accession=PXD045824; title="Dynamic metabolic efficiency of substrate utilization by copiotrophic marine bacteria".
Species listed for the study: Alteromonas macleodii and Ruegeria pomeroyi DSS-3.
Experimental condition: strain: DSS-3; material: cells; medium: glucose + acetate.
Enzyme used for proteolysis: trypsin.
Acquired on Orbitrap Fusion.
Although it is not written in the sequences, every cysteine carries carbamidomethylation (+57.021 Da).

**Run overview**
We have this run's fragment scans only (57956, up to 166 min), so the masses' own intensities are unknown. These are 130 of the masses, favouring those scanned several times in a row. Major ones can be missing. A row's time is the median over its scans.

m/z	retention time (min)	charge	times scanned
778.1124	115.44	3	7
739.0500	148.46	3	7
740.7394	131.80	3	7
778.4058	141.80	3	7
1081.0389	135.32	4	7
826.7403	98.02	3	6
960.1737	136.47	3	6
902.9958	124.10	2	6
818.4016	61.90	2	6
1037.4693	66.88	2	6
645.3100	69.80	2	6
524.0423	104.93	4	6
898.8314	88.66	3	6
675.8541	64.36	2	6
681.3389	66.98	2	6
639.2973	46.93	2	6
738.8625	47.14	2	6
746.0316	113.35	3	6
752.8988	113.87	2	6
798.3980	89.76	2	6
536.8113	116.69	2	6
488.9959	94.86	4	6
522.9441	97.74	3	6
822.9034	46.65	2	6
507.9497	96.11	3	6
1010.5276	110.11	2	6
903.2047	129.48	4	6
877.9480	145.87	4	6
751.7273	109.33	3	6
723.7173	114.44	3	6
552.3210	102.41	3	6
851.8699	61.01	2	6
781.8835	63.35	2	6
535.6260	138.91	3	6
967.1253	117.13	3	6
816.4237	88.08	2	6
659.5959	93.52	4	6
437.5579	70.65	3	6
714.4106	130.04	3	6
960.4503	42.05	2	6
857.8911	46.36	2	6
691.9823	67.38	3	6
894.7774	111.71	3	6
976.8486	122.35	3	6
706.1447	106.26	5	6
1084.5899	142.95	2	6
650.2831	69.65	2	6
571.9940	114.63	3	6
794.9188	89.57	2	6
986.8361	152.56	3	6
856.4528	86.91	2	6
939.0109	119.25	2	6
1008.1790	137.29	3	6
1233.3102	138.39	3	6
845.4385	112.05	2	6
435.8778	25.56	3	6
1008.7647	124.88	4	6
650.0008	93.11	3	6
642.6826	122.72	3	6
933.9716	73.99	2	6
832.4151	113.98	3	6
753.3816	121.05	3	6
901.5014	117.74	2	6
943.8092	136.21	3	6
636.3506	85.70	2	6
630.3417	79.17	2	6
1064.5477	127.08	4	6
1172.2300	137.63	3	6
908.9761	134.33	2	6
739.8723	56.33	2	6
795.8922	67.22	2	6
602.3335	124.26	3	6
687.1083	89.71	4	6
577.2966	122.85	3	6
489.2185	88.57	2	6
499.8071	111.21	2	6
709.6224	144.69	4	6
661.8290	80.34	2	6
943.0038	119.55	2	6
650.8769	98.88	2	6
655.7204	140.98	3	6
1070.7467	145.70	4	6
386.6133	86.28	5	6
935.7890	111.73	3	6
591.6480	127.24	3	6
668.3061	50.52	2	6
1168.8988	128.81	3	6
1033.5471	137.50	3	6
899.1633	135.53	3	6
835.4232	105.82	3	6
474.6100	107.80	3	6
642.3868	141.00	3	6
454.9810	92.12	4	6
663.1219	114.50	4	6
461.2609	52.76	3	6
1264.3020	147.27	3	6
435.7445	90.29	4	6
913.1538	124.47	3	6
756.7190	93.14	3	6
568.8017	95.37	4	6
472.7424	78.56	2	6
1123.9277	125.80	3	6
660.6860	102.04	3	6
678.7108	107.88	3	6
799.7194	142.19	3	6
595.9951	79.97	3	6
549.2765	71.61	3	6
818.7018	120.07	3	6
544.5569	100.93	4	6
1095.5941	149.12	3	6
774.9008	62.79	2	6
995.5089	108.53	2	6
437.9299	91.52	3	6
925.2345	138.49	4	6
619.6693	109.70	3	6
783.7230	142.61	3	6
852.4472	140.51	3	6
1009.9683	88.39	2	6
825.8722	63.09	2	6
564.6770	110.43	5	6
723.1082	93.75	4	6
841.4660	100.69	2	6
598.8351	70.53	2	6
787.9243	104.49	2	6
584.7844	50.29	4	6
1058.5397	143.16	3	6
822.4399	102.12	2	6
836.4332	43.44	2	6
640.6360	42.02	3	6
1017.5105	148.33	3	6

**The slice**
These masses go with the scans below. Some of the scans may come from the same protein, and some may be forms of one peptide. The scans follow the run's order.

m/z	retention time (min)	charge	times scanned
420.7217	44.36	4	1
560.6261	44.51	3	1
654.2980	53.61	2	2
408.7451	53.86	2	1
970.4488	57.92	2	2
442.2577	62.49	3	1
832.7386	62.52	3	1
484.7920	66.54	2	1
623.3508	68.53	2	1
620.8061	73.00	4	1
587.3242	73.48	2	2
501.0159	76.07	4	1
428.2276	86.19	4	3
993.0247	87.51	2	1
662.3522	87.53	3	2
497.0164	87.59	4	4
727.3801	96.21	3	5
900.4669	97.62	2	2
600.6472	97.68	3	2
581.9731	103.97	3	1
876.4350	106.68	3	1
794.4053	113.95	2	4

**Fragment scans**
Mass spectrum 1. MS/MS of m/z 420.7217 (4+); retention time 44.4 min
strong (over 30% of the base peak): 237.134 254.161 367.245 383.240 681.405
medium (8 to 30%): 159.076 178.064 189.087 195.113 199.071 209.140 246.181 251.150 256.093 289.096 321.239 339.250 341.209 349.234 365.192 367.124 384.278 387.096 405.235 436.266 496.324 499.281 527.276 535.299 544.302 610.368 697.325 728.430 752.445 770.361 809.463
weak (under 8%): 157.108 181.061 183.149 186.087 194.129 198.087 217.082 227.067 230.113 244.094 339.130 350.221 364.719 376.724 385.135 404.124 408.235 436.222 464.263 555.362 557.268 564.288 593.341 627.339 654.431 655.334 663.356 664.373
Peaks accounted for: 246.181: y2, 383.240: y3, 496.324: y4, 610.368: y5, 681.405: y6, 341.209: y6^2, 752.445: y7, 376.724: y7^2, 809.463: y8, 405.235: y8^2, 254.161: b2, 367.245: b3, 527.276: b4, 655.334: b5, 770.361: b6, 593.341: y5-17, 664.373: y6-17, 237.134: b2-17, 349.234: b3-18, 350.221: b3-17, 339.250: a3, 499.281: a4, 627.339: a5, 159.076: internal TG, 186.087: internal AN, 189.087: internal DT-28, 199.071: internal DT-18, 217.082: internal DT, 230.113: internal TGA, 244.094: internal QD, 251.150: internal IH, 289.096: internal CQ, 365.192: internal NIH, 404.124: internal CQD, 464.263: internal NIHV
Best hit: RPICQDTGAANIHVK - 99%

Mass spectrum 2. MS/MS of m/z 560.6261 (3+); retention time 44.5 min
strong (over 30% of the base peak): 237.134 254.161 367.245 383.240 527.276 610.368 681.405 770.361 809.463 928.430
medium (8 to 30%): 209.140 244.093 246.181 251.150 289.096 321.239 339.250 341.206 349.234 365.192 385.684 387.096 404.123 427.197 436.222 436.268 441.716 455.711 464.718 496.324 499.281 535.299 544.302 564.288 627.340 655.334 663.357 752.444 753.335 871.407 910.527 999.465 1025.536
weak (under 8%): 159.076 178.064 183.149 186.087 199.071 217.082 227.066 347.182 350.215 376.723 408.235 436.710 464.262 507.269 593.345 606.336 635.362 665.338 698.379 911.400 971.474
The same neutral mass as scan 1, in a different charge state and at about the same time. The peaks in common include scan 1's y3, y4, y5, y6, y6^2, y7, y7^2 and y8.
Peaks accounted for: 246.181: y2, 383.240: y3, 496.324: y4, 610.368: y5, 681.405: y6, 341.206: y6^2, 752.444: y7, 376.723: y7^2, 809.463: y8, 1025.536: y10, 254.161: b2, 367.245: b3, 527.276: b4, 655.334: b5, 770.361: b6, 385.684: b6^2, 871.407: b7, 928.430: b8, 464.718: b8^2, 999.465: b9, 593.345: y5-17, 237.134: b2-17, 349.234: b3-18, 350.215: b3-17, 753.335: b6-17, 911.400: b8-17, 455.711: b8-18^2, 339.250: a3, 499.281: a4, 627.340: a5, 971.474: a9, 159.076: internal TG, 186.087: internal AN, 199.071: internal DT-18, 217.082: internal DT, 244.093: internal QD, 251.150: internal IH, 289.096: internal CQ, 365.192: internal NIH, 404.123: internal CQD, 464.262: internal NIHV
Best hit: RPICQDTGAANIHVK - 99%

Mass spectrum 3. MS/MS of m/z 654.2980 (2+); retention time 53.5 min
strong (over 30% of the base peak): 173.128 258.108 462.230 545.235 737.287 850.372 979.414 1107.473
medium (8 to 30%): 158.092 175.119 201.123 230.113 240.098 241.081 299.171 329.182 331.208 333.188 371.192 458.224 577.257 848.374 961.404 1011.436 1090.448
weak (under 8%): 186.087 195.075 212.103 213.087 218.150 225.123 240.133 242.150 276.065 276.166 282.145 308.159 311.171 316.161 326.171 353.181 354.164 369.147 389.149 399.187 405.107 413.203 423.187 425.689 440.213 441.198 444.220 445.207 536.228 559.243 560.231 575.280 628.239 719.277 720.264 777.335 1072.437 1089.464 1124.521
Peaks accounted for: 175.119: y1, 276.166: y2, 333.188: y3, 462.230: y4, 577.257: y5, 737.287: y6, 369.147: y6^2, 850.372: y7, 425.689: y7^2, 979.414: y8, 1107.473: y9, 201.123: b2, 329.182: b3, 458.224: b4, 158.092: y1-17, 316.161: y3-17, 444.220: y4-18, 445.207: y4-17, 559.243: y5-18, 560.231: y5-17, 719.277: y6-18, 720.264: y6-17, 961.404: y8-18, 1089.464: y9-18, 1090.448: y9-17, 545.235: y9-18^2, 311.171: b3-18, 440.213: b4-18, 441.198: b4-17, 173.128: a2, 230.113: internal QE-28, 240.098: internal QE-18, 242.150: internal LQ, 258.108: internal QE, 276.065: internal CD, 353.181: internal LQE-18, 371.192: internal LQE, 389.149: internal ICD, 405.107: internal CDE
Best hit: SLQEICDEGTR - 99%

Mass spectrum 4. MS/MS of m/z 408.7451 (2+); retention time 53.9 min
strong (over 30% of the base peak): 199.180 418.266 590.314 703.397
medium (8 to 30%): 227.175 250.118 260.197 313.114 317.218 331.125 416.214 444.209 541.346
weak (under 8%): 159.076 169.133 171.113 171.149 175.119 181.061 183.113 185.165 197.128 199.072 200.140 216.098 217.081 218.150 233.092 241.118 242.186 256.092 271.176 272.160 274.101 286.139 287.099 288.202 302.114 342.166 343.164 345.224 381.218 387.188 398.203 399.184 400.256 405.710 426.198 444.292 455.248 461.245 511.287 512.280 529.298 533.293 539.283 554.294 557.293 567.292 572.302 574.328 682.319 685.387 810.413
Peaks accounted for: 260.197: y2, 317.218: y3, 418.266: y4, 533.293: y5, 590.314: y6, 703.397: y7, 227.175: b2, 557.293: b6, 242.186: y2-18, 400.256: y4-18, 572.302: y6-18, 685.387: y7-18, 539.283: b6-18, 199.180: a2, 529.298: a6, 159.076: internal TG, 171.113: internal LG, 199.072: internal DT-18, 217.081: internal DT, 256.092: internal GDT-18, 272.160: internal TGL, 274.101: internal GDT, 286.139: internal LGD, 331.125: internal GDTG, 387.188: internal LGDT
Best hit: ILGDTGLK - 99%

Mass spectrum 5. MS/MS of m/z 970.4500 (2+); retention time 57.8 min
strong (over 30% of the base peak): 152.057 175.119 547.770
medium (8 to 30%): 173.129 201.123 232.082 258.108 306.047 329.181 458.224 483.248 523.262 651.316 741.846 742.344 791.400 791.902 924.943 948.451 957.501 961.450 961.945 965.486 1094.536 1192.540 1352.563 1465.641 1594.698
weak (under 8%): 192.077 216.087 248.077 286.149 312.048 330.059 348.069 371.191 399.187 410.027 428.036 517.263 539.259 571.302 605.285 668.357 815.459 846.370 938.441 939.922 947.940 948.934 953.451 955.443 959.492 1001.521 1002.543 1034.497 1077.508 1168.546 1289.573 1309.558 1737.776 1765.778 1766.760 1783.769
Compared with scan 3, this peptide measures about 632.30 Da heavier. Recurring here: that scan's b2, b3, b4 and y1. Moved by the same mass, divided by the ion's charge: that scan's y3 to 965.486 (y8 here), y4 to 1094.536 (y9 here), y7^2 to 741.846 (y12^2 here).
Peaks accounted for: 175.119: y1, 523.262: y4, 651.316: y5, 965.486: y8, 483.248: y8^2, 1094.536: y9, 547.770: y9^2, 605.285: y10^2, 741.846: y12^2, 201.123: b2, 329.181: b3, 458.224: b4, 571.302: b5, 846.370: b7, 1289.573: b11, 1765.778: b15, 286.149: y2-17, 1077.508: y9-17, 539.259: y9-17^2, 1192.540: y10-17, 1352.563: y11-17, 1465.641: y12-17, 1594.698: y13-17, 173.129: a2, 1737.776: a15, 961.450: prec-18^2, 961.945: prec-17^2, 258.108: internal QE, 371.191: internal LQE, 742.344: y12^2+i
Best hit: SLQEICDEGTRQGYQR - 99%

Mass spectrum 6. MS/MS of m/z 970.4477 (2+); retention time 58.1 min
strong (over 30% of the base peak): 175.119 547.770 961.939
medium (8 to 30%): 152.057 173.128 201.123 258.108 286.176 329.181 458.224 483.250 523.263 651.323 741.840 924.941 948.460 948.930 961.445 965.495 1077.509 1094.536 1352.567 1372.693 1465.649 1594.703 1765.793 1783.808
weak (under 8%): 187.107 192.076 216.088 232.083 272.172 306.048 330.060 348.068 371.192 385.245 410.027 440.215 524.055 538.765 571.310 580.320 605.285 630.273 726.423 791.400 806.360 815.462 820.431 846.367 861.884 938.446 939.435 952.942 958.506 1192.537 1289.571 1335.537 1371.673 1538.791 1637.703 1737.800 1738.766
The same precursor as scan 5 and at about the same time. Recurring here: scan 5's y4, y5, y8, y8^2, y9, y9^2, y10^2 and y12^2.
Peaks accounted for: 175.119: y1, 523.263: y4, 651.323: y5, 965.495: y8, 483.250: y8^2, 1094.536: y9, 547.770: y9^2, 605.285: y10^2, 741.840: y12^2, 806.360: y13^2, 201.123: b2, 329.181: b3, 458.224: b4, 571.310: b5, 846.367: b7, 1289.571: b11, 1765.793: b15, 948.460: y8-17, 1077.509: y9-17, 538.765: y9-18^2, 1192.537: y10-17, 1352.567: y11-17, 1465.649: y12-17, 1594.703: y13-17, 861.884: y14-17^2, 440.215: b4-18, 173.128: a2, 961.445: prec-18^2, 961.939: prec-17^2, 258.108: internal QE, 371.192: internal LQE
Best hit: SLQEICDEGTRQGYQR - 99%

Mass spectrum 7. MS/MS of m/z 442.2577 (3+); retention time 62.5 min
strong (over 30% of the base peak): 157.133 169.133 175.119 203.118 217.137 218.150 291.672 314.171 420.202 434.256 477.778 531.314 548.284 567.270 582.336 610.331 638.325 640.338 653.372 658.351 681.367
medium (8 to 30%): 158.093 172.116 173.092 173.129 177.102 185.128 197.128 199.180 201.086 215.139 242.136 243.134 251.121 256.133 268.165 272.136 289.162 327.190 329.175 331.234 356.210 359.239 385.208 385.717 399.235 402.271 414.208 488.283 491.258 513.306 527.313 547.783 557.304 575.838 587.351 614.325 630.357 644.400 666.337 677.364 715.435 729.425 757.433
Peaks accounted for: 218.150: y2, 331.234: y3, 402.271: y4, 531.314: y5, 644.400: y6, 715.435: y7, 201.086: b2, 414.208: b4, 256.133: b5^2, 610.331: b6, 681.367: b7, 513.306: y5-18, 173.092: a2, 582.336: a6, 653.372: a7, 268.165: internal PVA, 314.171: internal AIE, 385.208: internal AIEA
Best hit: AERGPVAIEAIAK - 99%

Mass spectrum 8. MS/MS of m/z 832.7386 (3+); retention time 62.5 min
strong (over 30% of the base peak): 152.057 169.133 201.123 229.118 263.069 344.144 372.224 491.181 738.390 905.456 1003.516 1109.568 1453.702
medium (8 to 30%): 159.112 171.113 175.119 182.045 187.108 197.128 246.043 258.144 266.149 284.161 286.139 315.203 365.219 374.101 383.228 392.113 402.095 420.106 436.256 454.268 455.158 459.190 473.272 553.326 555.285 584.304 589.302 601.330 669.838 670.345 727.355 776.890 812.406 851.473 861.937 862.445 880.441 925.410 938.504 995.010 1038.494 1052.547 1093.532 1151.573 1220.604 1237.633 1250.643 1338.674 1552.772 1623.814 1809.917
Peaks accounted for: 315.203: y3, 372.224: y4, 473.272: y5, 601.330: y6, 738.390: y7, 851.473: y8, 938.504: y9, 1052.547: y10, 1109.568: y11, 555.285: y11^2, 1237.633: y12, 1338.674: y13, 669.838: y13^2, 1453.702: y14, 727.355: y14^2, 1552.772: y15, 776.890: y15^2, 1623.814: y16, 812.406: y16^2, 861.937: y17^2, 1809.917: y18, 905.456: y18^2, 1003.516: y20^2, 229.118: b2, 344.144: b3, 491.181: b4, 584.304: y6-17, 1220.604: y12-17, 995.010: y20-17^2, 880.441: b9-64, 201.123: a2, 159.112: internal VS-28, 169.133: internal PV-28, 171.113: internal VA, 187.108: internal VS, 197.128: internal PV, 258.144: internal SVA, 263.069: internal DM(ox), 266.149: internal PVS-18, 284.161: internal PVS, 286.139: internal AVD, 374.101: internal EDM(ox)-18, 383.228: internal PVSV, 392.113: internal EDM(ox), 454.268: internal PVSVA, 459.190: internal DM(ox)PV, 670.345: y13^2+i, 862.445: y17^2+i
Best hit: VEDM(ox)PVSVAVDTQGNSIHQTGPAK - 99%

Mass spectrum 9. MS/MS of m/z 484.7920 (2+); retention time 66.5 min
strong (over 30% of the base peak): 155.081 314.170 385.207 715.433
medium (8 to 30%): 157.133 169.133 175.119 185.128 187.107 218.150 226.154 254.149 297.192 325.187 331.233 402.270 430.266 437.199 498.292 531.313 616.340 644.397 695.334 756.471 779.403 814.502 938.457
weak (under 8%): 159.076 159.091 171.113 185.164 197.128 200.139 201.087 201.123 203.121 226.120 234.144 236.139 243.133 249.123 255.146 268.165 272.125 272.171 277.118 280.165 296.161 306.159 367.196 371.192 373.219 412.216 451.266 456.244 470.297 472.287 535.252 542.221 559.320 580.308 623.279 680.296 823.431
Compared with scan 7, this peptide measures about 356.18 Da lighter. The peaks in common include that scan's y2, y3, y4, y5, y6 and y7. Shifted by that mass: scan 7's b6 to 254.149 (b3 here), b7 to 325.187 (b4 here).
Peaks accounted for: 218.150: y2, 331.233: y3, 402.270: y4, 531.313: y5, 644.397: y6, 715.433: y7, 814.502: y8, 155.081: b2, 254.149: b3, 325.187: b4, 200.139: y2-18, 201.123: y2-17, 236.139: b3-18, 226.154: a3, 297.192: a4, 157.133: internal AI-28, 169.133: internal PV-28, 171.113: internal VA, 185.128: internal AI, 197.128: internal PV, 201.087: internal EA, 243.133: internal IE, 268.165: internal PVA, 296.161: internal AIE-18, 314.170: internal AIE
Best hit: GPVAIEAIAK - 99%
Likely also present: GDIVMDKDEYIR/3 at m/z 485.24, with 175.119: y1, 385.207: b4, 451.266: y3, 580.308: y4, 695.334: y5, 823.431: y6, 938.457: y7

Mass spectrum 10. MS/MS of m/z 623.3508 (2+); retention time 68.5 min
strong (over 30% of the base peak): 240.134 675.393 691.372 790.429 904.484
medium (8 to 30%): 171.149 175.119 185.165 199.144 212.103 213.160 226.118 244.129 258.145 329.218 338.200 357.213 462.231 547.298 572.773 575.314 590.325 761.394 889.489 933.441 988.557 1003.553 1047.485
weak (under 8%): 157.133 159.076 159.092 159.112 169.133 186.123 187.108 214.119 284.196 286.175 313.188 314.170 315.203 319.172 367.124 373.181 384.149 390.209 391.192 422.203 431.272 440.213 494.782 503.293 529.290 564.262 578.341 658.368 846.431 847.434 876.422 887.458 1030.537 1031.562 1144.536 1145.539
Peaks accounted for: 431.272: y4, 578.341: y5, 675.393: y6, 338.200: y6^2, 889.489: y8, 988.557: y9, 494.782: y9^2, 159.076: b2, 258.145: b3, 357.213: b4, 658.368: y6-17, 240.134: b3-18, 329.218: a4, 286.175: internal SVV, 314.170: internal VVD, 529.290: internal PFGAR
Best hit: ASVVVDPFGARK - 99%
Likely also present: VPNGDWIATDR/2 at m/z 622.31, with 175.119: y1, 391.192: y3, 462.231: y4, 575.314: y5, 761.394: y6, 876.422: y7, 933.441: y8, 1047.485: y9, 1144.536: y10

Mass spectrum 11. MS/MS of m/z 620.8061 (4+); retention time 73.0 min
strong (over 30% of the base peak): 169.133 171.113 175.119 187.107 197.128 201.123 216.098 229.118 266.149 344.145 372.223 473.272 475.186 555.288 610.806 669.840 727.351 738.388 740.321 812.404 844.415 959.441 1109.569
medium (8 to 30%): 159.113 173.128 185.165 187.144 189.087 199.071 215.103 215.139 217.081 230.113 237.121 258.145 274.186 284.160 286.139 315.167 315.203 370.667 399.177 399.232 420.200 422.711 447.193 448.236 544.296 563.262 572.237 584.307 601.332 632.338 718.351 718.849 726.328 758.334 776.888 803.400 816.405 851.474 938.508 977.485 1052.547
Relative to scan 8, this peptide measures about 16.00 Da lighter. Shared peaks include scan 8's y9, y10, y11, y11^2, y13^2, y14^2, y15^2 and y16^2. Shifted by that mass: that scan's b4 to 475.186.
Peaks accounted for: 315.203: y3, 372.223: y4, 473.272: y5, 601.332: y6, 738.388: y7, 851.474: y8, 938.508: y9, 1052.547: y10, 1109.569: y11, 555.288: y11^2, 669.840: y13^2, 727.351: y14^2, 776.888: y15^2, 812.404: y16^2, 229.118: b2, 344.145: b3, 475.186: b4, 572.237: b5, 758.334: b7, 584.307: y6-17, 610.806: y12-17^2, 718.351: y14-18^2, 803.400: y16-18^2, 740.321: b7-18, 201.123: a2, 447.193: a4, 159.113: internal VS-28, 169.133: internal PV-28, 171.113: internal VA, 187.107: internal VS, 189.087: internal DT-28, 197.128: internal PV, 199.071: internal DT-18, 215.103: internal VD, 217.081: internal DT, 230.113: internal TQ, 258.145: internal SVA, 266.149: internal PVS-18, 284.160: internal PVS, 286.139: internal AVD, 315.167: internal NSI, 718.849: y14-18^2+i
Best hit: VEDMPVSVAVDTQGNSIHQTGPAK - 99%

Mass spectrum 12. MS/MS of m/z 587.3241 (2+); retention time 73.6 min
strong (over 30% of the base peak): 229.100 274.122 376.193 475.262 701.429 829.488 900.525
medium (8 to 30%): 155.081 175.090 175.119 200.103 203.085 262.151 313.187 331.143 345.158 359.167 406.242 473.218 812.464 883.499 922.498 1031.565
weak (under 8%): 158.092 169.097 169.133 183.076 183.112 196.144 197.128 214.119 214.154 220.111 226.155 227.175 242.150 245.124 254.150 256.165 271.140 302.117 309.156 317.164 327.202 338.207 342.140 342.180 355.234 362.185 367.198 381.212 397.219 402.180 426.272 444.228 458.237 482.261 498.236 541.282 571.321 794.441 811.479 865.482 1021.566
Peaks accounted for: 175.119: y1, 262.151: y2, 376.193: y3, 475.262: y4, 701.429: y6, 829.488: y7, 900.525: y8, 1031.565: y9, 274.122: b3, 345.158: b4, 473.218: b5, 158.092: y1-17, 245.124: y2-17, 359.167: y3-17, 458.237: y4-17, 571.321: y5-17, 811.479: y7-18, 812.464: y7-17, 406.242: y7-18^2, 883.499: y8-17, 317.164: a4, 175.090: internal AM-28, 200.103: internal AQ, 203.085: internal AM, 214.119: internal VN, 214.154: internal QI-28, 227.175: internal IL, 242.150: internal QI, 313.187: internal AQI, 327.202: internal LVN, 331.143: internal MAQ, 355.234: internal QIL, 402.180: internal AMAQ, 426.272: internal AQIL, 444.228: internal MAQI
Best hit: AAMAQILVNSR - 99%

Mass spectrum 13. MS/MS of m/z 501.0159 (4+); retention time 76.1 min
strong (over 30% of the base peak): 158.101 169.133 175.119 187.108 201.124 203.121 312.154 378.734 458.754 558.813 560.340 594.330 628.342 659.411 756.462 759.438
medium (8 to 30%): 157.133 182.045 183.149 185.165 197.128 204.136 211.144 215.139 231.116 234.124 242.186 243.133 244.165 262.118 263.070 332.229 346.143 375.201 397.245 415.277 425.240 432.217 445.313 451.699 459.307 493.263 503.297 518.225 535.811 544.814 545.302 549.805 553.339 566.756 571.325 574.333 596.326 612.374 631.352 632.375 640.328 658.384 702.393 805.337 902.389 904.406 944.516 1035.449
Peaks accounted for: 204.136: y2, 332.229: y3, 445.313: y4, 560.340: y5, 659.411: y6, 756.462: y7, 378.734: y7^2, 231.116: b2, 346.143: b3, 1035.449: b9, 518.225: b9^2, 566.756: b10^2, 187.108: y2-17, 632.375: y12-17^2, 203.121: a2, 312.154: internal PVD, 425.240: internal LPVD
Best hit: MVDM(ox)LDKGEPLPVDLKGK - 98%

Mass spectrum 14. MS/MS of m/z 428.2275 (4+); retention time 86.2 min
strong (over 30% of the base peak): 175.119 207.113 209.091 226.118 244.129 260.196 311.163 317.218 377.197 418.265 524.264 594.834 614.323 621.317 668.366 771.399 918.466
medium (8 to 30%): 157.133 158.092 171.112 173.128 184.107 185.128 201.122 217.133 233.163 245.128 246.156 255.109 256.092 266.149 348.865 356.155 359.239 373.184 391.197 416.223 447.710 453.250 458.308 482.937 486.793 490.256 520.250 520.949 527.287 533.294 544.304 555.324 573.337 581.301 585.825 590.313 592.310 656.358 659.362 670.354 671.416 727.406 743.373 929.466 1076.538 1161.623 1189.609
Relative to scan 4, this peptide measures about 893.41 Da heavier. Recurring here: that scan's y2, y3, y4, y5 and y6.
Peaks accounted for: 260.196: y2, 317.218: y3, 418.265: y4, 533.294: y5, 590.313: y6, 486.793: y9^2, 544.304: y10^2, 594.834: y11^2, 668.366: y12^2, 447.710: b7^2, 201.122: y4-17^2, 585.825: y11-18^2, 659.362: y12-18^2, 373.184: internal TDR, 391.197: internal DKF, 520.250: internal FTDR
Best hit: MDKFTDRILGDTGLK - 99%

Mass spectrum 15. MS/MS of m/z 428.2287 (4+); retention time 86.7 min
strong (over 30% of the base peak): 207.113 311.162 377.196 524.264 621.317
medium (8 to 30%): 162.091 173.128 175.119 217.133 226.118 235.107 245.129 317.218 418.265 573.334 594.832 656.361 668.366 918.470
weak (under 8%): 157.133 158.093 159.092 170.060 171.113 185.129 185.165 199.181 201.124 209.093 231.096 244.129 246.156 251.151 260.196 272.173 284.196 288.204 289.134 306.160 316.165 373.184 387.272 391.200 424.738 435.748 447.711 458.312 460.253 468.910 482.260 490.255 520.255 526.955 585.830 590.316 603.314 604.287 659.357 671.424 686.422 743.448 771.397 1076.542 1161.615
The same precursor as scan 14 and at about the same time. Shared peaks include scan 14's b7^2, y2, y3, y4, y6, y11^2 and y12^2.
Peaks accounted for: 260.196: y2, 317.218: y3, 418.265: y4, 590.316: y6, 594.832: y11^2, 668.366: y12^2, 526.955: y14^3, 447.711: b7^2, 201.124: y4-17^2, 585.830: y11-18^2, 659.357: y12-18^2
Best hit: MDKFTDRILGDTGLK - 90%

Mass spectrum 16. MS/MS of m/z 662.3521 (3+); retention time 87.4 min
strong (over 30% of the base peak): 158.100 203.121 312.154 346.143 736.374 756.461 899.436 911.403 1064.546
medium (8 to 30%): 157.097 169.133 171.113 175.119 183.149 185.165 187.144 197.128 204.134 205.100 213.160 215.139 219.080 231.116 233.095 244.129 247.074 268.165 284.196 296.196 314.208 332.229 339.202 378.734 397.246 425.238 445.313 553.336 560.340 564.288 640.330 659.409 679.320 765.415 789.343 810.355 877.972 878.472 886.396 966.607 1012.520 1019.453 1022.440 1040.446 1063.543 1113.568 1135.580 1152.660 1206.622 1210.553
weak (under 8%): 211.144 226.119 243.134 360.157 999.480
Against scan 13, this peptide measures about 16.00 Da lighter. Recurring here: scan 13's b3, y2, y3, y4, y5, y6, y7 and y7^2. Moved by the same mass: scan 13's b9 to 1019.453.
Peaks accounted for: 204.134: y2, 332.229: y3, 445.313: y4, 560.340: y5, 659.409: y6, 756.461: y7, 378.734: y7^2, 966.607: y9, 1152.660: y11, 877.972: y16^2, 231.116: b2, 346.143: b3, 1019.453: b9, 203.121: a2, 312.154: internal PVD, 360.157: internal DML, 425.238: internal LPVD, 553.336: internal PVDLK, 878.472: y16^2+i
Best hit: MVDMLDKGEPLPVDLKGK - 99%

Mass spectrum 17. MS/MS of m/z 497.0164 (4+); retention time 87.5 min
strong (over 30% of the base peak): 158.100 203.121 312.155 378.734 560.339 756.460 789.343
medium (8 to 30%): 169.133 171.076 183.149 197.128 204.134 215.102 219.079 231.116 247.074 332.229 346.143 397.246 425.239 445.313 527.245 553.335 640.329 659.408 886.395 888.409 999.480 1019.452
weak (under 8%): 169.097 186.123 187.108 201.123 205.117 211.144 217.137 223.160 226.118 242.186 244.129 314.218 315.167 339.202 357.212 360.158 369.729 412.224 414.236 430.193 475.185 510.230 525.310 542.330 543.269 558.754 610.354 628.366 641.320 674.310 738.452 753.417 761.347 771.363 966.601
The same neutral mass as scan 16, in a different charge state and at about the same time. Recurring here: scan 16's y2, y3, y4, y5, y6, y7, y7^2 and y9.
Peaks accounted for: 204.134: y2, 332.229: y3, 445.313: y4, 223.160: y4^2, 560.339: y5, 659.408: y6, 756.460: y7, 378.734: y7^2, 966.601: y9, 231.116: b2, 346.143: b3, 1019.452: b9, 510.230: b9^2, 558.754: b10^2, 186.123: y2-18, 187.108: y2-17, 314.218: y3-18, 542.330: y5-18, 738.452: y7-18, 369.729: y7-18^2, 203.121: a2, 169.133: internal PV-28, 183.149: internal PL-28, 197.128: internal PV, 211.144: internal PL, 215.102: internal VD, 219.079: internal DM-28, 242.186: internal LK, 244.129: internal DK, 247.074: internal DM, 312.155: internal PVD, 315.167: internal KGE, 357.212: internal LDK, 360.158: internal DML, 414.236: internal LDKG, 425.239: internal LPVD, 430.193: internal DKGE, 475.185: internal DMLD, 553.335: internal PVDLK, 610.354: internal PVDLKG
Best hit: MVDMLDKGEPLPVDLKGK - 99%

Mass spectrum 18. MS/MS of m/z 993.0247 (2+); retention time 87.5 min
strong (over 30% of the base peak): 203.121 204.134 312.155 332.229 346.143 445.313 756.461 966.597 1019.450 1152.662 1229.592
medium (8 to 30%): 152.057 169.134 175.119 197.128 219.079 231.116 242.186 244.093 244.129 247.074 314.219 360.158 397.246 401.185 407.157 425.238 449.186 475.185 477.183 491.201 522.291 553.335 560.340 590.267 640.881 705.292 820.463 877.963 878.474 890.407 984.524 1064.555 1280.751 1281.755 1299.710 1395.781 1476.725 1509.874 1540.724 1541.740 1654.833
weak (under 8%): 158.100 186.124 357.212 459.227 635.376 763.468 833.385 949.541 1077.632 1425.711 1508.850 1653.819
The same neutral mass as scan 16, in a different charge state and at about the same time. Recurring here: that scan's y2, y3, y4, y5, y7, y9, y11 and y16^2.
Peaks accounted for: 204.134: y2, 332.229: y3, 445.313: y4, 560.340: y5, 756.461: y7, 966.597: y9, 1152.662: y11, 1280.751: y12, 640.881: y12^2, 1395.781: y13, 820.463: y15^2, 877.963: y16^2, 231.116: b2, 346.143: b3, 477.183: b4, 590.267: b5, 705.292: b6, 833.385: b7, 890.407: b8, 1019.450: b9, 1229.592: b11, 1425.711: b13, 1540.724: b14, 1653.819: b15, 186.124: y2-18, 314.219: y3-18, 1077.632: y10-18, 203.121: a2, 449.186: a4, 169.134: internal PV-28, 197.128: internal PV, 219.079: internal DM-28, 242.186: internal LK, 244.129: internal DK, 247.074: internal DM, 312.155: internal PVD, 357.212: internal LDK, 360.158: internal DML, 425.238: internal LPVD, 459.227: internal VDML, 475.185: internal DMLD, 522.291: internal PLPVD, 553.335: internal PVDLK, 635.376: internal PLPVDL, 1281.755: y12+i, 1541.740: b14+i, 1654.833: b15+i
Best hit: MVDMLDKGEPLPVDLKGK - 99%

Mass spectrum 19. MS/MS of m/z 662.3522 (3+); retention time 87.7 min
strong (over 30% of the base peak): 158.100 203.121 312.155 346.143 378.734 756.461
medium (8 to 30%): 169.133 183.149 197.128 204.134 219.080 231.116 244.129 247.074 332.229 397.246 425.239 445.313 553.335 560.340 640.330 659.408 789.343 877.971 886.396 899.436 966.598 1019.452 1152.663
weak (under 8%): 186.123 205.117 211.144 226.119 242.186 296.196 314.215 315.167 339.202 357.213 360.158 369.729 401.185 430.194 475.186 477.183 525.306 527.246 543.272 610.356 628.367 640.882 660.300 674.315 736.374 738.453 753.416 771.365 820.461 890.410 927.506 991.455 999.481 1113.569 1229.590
The same neutral mass as scan 18, at another charge and at about the same time. The peaks in common include scan 18's y4, y5, y7, y9, y11, y12^2, y15^2 and y16^2.
Peaks accounted for: 204.134: y2, 332.229: y3, 445.313: y4, 560.340: y5, 659.408: y6, 756.461: y7, 378.734: y7^2, 966.598: y9, 1152.663: y11, 640.882: y12^2, 820.461: y15^2, 877.971: y16^2, 927.506: y17^2, 231.116: b2, 346.143: b3, 477.183: b4, 890.410: b8, 1019.452: b9, 1229.590: b11, 186.123: y2-18, 738.453: y7-18, 369.729: y7-18^2, 203.121: a2, 991.455: a9, 169.133: internal PV-28, 183.149: internal PL-28, 197.128: internal PV, 211.144: internal PL, 219.080: internal DM-28, 242.186: internal LK, 244.129: internal DK, 247.074: internal DM, 312.155: internal PVD, 315.167: internal KGE, 357.213: internal LDK, 360.158: internal DML, 425.239: internal LPVD, 430.194: internal DKGE, 475.186: internal DMLD, 553.335: internal PVDLK, 610.356: internal PVDLKG
Best hit: MVDMLDKGEPLPVDLKGK - 99%

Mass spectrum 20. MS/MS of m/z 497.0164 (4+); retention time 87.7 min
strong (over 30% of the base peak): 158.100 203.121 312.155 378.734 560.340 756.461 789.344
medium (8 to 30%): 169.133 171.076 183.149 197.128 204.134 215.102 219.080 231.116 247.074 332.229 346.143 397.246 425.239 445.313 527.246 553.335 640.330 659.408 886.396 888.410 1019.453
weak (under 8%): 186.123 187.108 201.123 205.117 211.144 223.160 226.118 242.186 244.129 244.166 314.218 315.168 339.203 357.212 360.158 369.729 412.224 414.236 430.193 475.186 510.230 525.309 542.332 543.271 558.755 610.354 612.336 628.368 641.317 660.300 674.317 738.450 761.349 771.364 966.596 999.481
The same precursor as scan 17 and at about the same time. Shared peaks include scan 17's y3, y4, y4^2, y5, y6, y7, y7^2 and y9.
Peaks accounted for: 204.134: y2, 332.229: y3, 445.313: y4, 223.160: y4^2, 560.340: y5, 659.408: y6, 756.461: y7, 378.734: y7^2, 966.596: y9, 231.116: b2, 346.143: b3, 1019.453: b9, 510.230: b9^2, 558.755: b10^2, 186.123: y2-18, 187.108: y2-17, 314.218: y3-18, 542.332: y5-18, 738.450: y7-18, 369.729: y7-18^2, 203.121: a2, 169.133: internal PV-28, 183.149: internal PL-28, 197.128: internal PV, 211.144: internal PL, 215.102: internal VD, 219.080: internal DM-28, 242.186: internal LK, 244.129: internal DK, 247.074: internal DM, 312.155: internal PVD, 315.168: internal KGE, 357.212: internal LDK, 360.158: internal DML, 414.236: internal LDKG, 425.239: internal LPVD, 430.193: internal DKGE, 475.186: internal DMLD, 553.335: internal PVDLK, 610.354: internal PVDLKG
Best hit: MVDMLDKGEPLPVDLKGK - 99%

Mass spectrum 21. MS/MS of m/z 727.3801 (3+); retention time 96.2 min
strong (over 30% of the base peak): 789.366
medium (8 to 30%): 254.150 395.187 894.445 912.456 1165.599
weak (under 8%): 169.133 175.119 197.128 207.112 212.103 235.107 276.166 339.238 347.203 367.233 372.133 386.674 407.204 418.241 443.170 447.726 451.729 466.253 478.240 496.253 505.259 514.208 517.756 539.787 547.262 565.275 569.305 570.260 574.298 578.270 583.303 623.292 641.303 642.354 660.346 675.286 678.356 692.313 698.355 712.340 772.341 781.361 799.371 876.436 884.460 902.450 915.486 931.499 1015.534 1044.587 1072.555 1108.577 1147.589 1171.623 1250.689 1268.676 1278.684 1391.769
Peaks accounted for: 175.119: y1, 276.166: y2, 347.203: y3, 418.241: y4, 578.270: y5, 692.313: y6, 789.366: y7, 395.187: y7^2, 902.450: y8, 451.729: y8^2, 1015.534: y9, 1072.555: y10, 1171.623: y11, 1268.676: y12, 235.107: b2, 641.303: b6, 712.340: b7, 799.371: b8, 912.456: b9, 505.259: b10^2, 1108.577: b11, 1165.599: b12, 583.303: b12^2, 1278.684: b13, 1391.769: b14, 675.286: y6-17, 772.341: y7-17, 386.674: y7-17^2, 623.292: b6-18, 781.361: b8-18, 894.445: b9-18, 447.726: b9-18^2, 496.253: b10-18^2, 1147.589: b12-18, 574.298: b12-18^2, 207.112: a2, 884.460: a9, 1250.689: a13, 169.133: internal PV-28, 197.128: internal PV, 212.103: internal PN, 254.150: internal PVG, 367.233: internal LPVG, 372.133: internal PNC, 407.204: internal PTHA, 443.170: internal PNCA, 478.240: internal PTHAA, 514.208: internal PNCAA, 565.275: internal PTHAAS
Best hit: SFPTHAASLPVGLIPNCAATR - 99%

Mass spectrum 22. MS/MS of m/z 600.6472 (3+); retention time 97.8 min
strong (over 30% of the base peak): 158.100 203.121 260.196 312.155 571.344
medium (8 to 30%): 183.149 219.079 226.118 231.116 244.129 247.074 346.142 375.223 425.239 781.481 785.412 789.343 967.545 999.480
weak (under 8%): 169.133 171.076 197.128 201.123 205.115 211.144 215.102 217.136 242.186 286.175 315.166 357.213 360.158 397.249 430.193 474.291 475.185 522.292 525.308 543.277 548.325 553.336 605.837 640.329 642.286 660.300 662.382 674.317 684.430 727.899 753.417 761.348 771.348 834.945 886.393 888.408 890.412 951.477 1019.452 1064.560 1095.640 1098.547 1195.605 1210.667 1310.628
Relative to scan 16, the neutral mass is about 185.11 Da lighter. Recurring here: that scan's b2, b3 and b9. Moved by the same mass, divided by the ion's charge: that scan's y4 to 260.196 (y2 here), y5 to 375.223 (y3 here), y6 to 474.291 (y4 here), y7 to 571.344 (y5 here), y7^2 to 286.175 (y5^2 here).
Peaks accounted for: 260.196: y2, 375.223: y3, 474.291: y4, 571.344: y5, 286.175: y5^2, 684.430: y6, 781.481: y7, 967.545: y9, 1095.640: y10, 548.325: y10^2, 1210.667: y11, 605.837: y11^2, 662.382: y12^2, 727.899: y13^2, 785.412: y14^2, 834.945: y15^2, 231.116: b2, 346.142: b3, 890.412: b8, 1019.452: b9, 242.186: y2-18, 357.213: y3-18, 553.336: y5-18, 203.121: a2, 169.133: internal PV-28, 183.149: internal PL-28, 197.128: internal PV, 211.144: internal PL, 215.102: internal VD, 219.079: internal DM-28, 244.129: internal DK, 247.074: internal DM, 312.155: internal PVD, 315.166: internal KGE, 360.158: internal DML, 425.239: internal LPVD, 430.193: internal DKGE, 475.185: internal DMLD, 522.292: internal PLPVD
Best hit: MVDMLDKGEPLPVDLK - 99%

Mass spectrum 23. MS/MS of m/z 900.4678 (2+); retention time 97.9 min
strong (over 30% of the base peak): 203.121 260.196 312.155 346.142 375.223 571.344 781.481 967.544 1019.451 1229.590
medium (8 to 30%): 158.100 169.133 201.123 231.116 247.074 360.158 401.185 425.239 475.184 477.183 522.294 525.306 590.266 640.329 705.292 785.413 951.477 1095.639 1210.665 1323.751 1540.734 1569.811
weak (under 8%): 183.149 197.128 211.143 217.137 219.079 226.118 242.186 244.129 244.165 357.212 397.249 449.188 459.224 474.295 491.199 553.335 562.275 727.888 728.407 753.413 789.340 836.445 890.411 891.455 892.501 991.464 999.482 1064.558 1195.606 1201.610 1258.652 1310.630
Same neutral mass as scan 22, at another charge and at about the same time. The peaks in common include scan 22's y3, y4, y5, y7, y9, y10, y11 and y14^2.
Peaks accounted for: 260.196: y2, 375.223: y3, 474.295: y4, 571.344: y5, 781.481: y7, 967.544: y9, 1095.639: y10, 1210.665: y11, 1323.751: y12, 1569.811: y14, 785.413: y14^2, 231.116: b2, 346.142: b3, 477.183: b4, 590.266: b5, 705.292: b6, 890.411: b8, 1019.451: b9, 1229.590: b11, 1540.734: b14, 242.186: y2-18, 357.212: y3-18, 553.335: y5-18, 203.121: a2, 449.188: a4, 562.275: a5, 991.464: a9, 891.455: prec-18^2, 169.133: internal PV-28, 183.149: internal PL-28, 197.128: internal PV, 211.143: internal PL, 219.079: internal DM-28, 244.129: internal DK, 247.074: internal DM, 312.155: internal PVD, 360.158: internal DML, 425.239: internal LPVD, 459.224: internal VDML, 475.184: internal DMLD, 522.294: internal PLPVD
Best hit: MVDMLDKGEPLPVDLK - 99%

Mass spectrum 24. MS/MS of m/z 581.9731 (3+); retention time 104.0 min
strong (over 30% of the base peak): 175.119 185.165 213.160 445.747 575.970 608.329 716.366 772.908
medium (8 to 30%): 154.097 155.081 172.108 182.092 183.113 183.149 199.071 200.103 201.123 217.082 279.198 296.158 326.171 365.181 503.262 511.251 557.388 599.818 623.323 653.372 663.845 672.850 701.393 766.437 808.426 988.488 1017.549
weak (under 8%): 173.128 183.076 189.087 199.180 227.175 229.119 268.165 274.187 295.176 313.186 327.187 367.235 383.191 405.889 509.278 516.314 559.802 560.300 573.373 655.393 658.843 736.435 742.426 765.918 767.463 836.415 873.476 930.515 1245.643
Peaks accounted for: 175.119: y1, 557.388: y4, 279.198: y4^2, 445.747: y7^2, 503.262: y8^2, 559.802: y9^2, 608.329: y10^2, 672.850: y11^2, 716.366: y12^2, 772.908: y13^2, 808.426: y14^2, 200.103: b2, 313.186: b3, 655.393: y5-17, 742.426: y6-17, 988.488: y8-17, 599.818: y10-17^2, 663.845: y11-18^2, 182.092: b2-18, 183.076: b2-17, 295.176: b3-18, 296.158: b3-17, 383.191: b4-17, 511.251: b5-18, 836.415: b8-18, 172.108: a2, 575.970: prec-18^3, 173.128: internal LS-28, 183.113: internal LS-18, 189.087: internal SE-28, 199.071: internal SE-18, 199.180: internal LL-28, 201.123: internal LS, 217.082: internal SE, 227.175: internal LL, 229.119: internal LD, 326.171: internal PLD, 560.300: y9^2+i
Best hit: QALSEPLDMSDLLRR - 99%

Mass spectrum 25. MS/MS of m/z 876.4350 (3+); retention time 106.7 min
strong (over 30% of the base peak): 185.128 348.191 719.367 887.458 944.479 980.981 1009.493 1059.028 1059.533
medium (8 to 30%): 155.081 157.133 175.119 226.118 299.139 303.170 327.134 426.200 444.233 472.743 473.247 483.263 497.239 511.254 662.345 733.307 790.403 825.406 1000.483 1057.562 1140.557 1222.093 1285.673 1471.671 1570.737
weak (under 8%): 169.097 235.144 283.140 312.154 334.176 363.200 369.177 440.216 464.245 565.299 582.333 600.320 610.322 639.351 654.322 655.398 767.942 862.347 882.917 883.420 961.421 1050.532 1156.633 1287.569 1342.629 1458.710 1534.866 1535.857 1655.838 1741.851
Peaks accounted for: 175.119: y1, 363.200: y3, 464.245: y4, 565.299: y5, 662.345: y6, 719.367: y7, 790.403: y8, 887.458: y9, 444.233: y9^2, 944.479: y10, 472.743: y10^2, 1057.562: y11, 1156.633: y12, 1285.673: y13, 882.917: y18^2, 980.981: y20^2, 1009.493: y21^2, 1059.028: y22^2, 1140.557: y23^2, 1222.093: y24^2, 185.128: b2, 348.191: b3, 511.254: b4, 610.322: b5, 1000.483: b9, 1342.629: b13, 1471.671: b14, 1570.737: b15, 157.133: a2, 483.263: a4, 155.081: internal GP, 169.097: internal PA, 226.118: internal GPA, 283.140: internal GPAG, 299.139: internal YY-28, 327.134: internal YY, 426.200: internal YYV, 440.216: internal IYY, 473.247: y10^2+i, 883.420: y18^2+i, 1059.533: y22^2+i
Best hit: AIYYVGPVDAVGDEVIGPAGPTTSTR and a sodium ion in place of a proton (+21.982 Da), position not fixed by the fragments - 90%

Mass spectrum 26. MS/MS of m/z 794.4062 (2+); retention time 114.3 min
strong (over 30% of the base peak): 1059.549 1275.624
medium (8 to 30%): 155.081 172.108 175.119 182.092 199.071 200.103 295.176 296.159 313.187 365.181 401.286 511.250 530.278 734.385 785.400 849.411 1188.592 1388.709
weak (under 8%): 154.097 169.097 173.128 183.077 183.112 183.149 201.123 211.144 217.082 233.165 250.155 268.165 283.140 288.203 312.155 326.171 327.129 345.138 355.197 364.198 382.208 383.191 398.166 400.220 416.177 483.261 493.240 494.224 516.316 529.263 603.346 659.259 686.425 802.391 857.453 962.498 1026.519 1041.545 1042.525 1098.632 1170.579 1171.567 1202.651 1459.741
Relative to scan 24, the neutral mass is about 156.10 Da lighter. Shared peaks include that scan's b2, b3 and y1. Shifted by that mass, divided by the ion's charge: scan 24's y4 to 401.286 (y3 here), y10^2 to 530.278 (y9^2 here).
Peaks accounted for: 175.119: y1, 288.203: y2, 401.286: y3, 516.316: y4, 603.346: y5, 734.385: y6, 849.411: y7, 962.498: y8, 1059.549: y9, 530.278: y9^2, 1188.592: y10, 1275.624: y11, 1388.709: y12, 1459.741: y13, 200.103: b2, 313.187: b3, 400.220: b4, 529.263: b5, 1041.545: y9-18, 1042.525: y9-17, 1170.579: y10-18, 1171.567: y10-17, 182.092: b2-18, 183.077: b2-17, 295.176: b3-18, 296.159: b3-17, 382.208: b4-18, 383.191: b4-17, 511.250: b5-18, 172.108: a2, 785.400: prec-18^2, 173.128: internal LS-28, 183.112: internal LS-18, 183.149: internal PL-28, 199.071: internal SE-18, 201.123: internal LS, 211.144: internal PL, 217.082: internal SE, 326.171: internal PLD
Best hit: QALSEPLDMSDLLR - 99%

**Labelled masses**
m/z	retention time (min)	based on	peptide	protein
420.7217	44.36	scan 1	RPICQDTGAANIHVK	Fumarate hydratase class I (Q5LTB6)
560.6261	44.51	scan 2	RPICQDTGAANIHVK	Fumarate hydratase class I (Q5LTB6)
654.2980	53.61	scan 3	SLQEICDEGTR	Fumarate hydratase class I (Q5LTB6)
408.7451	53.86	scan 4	ILGDTGLK	Fumarate hydratase class I (Q5LTB6)
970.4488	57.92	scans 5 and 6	SLQEICDEGTRQGYQR	Fumarate hydratase class I (Q5LTB6)
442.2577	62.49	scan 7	AERGPVAIEAIAK	Fumarate hydratase class I (Q5LTB6)
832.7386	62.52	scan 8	VEDM(ox)PVSVAVDTQGNSIHQTGPAK	Fumarate hydratase class I (Q5LTB6)
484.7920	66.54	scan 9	GPVAIEAIAK	Fumarate hydratase class I (Q5LTB6)
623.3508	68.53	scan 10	ASVVVDPFGARK	Fumarate hydratase class I (Q5LTB6)
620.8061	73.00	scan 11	VEDMPVSVAVDTQGNSIHQTGPAK	Fumarate hydratase class I (Q5LTB6)
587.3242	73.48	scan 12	AAMAQILVNSR	Fumarate hydratase class I (Q5LTB6)
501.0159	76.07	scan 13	MVDM(ox)LDKGEPLPVDLKGK	Fumarate hydratase class I (Q5LTB6)
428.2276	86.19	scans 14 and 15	MDKFTDRILGDTGLK	Fumarate hydratase class I (Q5LTB6)
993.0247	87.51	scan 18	MVDMLDKGEPLPVDLKGK	Fumarate hydratase class I (Q5LTB6)
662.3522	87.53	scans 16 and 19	MVDMLDKGEPLPVDLKGK	Fumarate hydratase class I (Q5LTB6)
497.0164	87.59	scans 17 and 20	MVDMLDKGEPLPVDLKGK	Fumarate hydratase class I (Q5LTB6)
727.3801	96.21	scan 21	SFPTHAASLPVGLIPNCAATR	Fumarate hydratase class I (Q5LTB6)
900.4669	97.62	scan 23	MVDMLDKGEPLPVDLK	Fumarate hydratase class I (Q5LTB6)
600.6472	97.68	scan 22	MVDMLDKGEPLPVDLK	Fumarate hydratase class I (Q5LTB6)
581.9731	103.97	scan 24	QALSEPLDMSDLLRR	Fumarate hydratase class I (Q5LTB6)
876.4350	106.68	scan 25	AIYYVGPVDAVGDEVIGPAGPTTSTR and a sodium ion in place of a proton (+21.982 Da), position not fixed by the fragments	Fumarate hydratase class I (Q5LTB6)
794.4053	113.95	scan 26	QALSEPLDMSDLLR	Fumarate hydratase class I (Q5LTB6)

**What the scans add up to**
- Scans 1, 2, 3, 4, 5, 6, 7, 8, 9, 10, 11, 12, 13, 14, 15, 16, 17, 18, 19, 20, 21, 22, 23, 24, 25 and 26: 16 peptides of Fumarate hydratase class I (SPO1498, Q5LTB6). These scans cover residues 46-56, 63-77, 89-104, 111-122, 206-220, 260-280, 353-411, 417-429 and 470-493 of its 502 residues.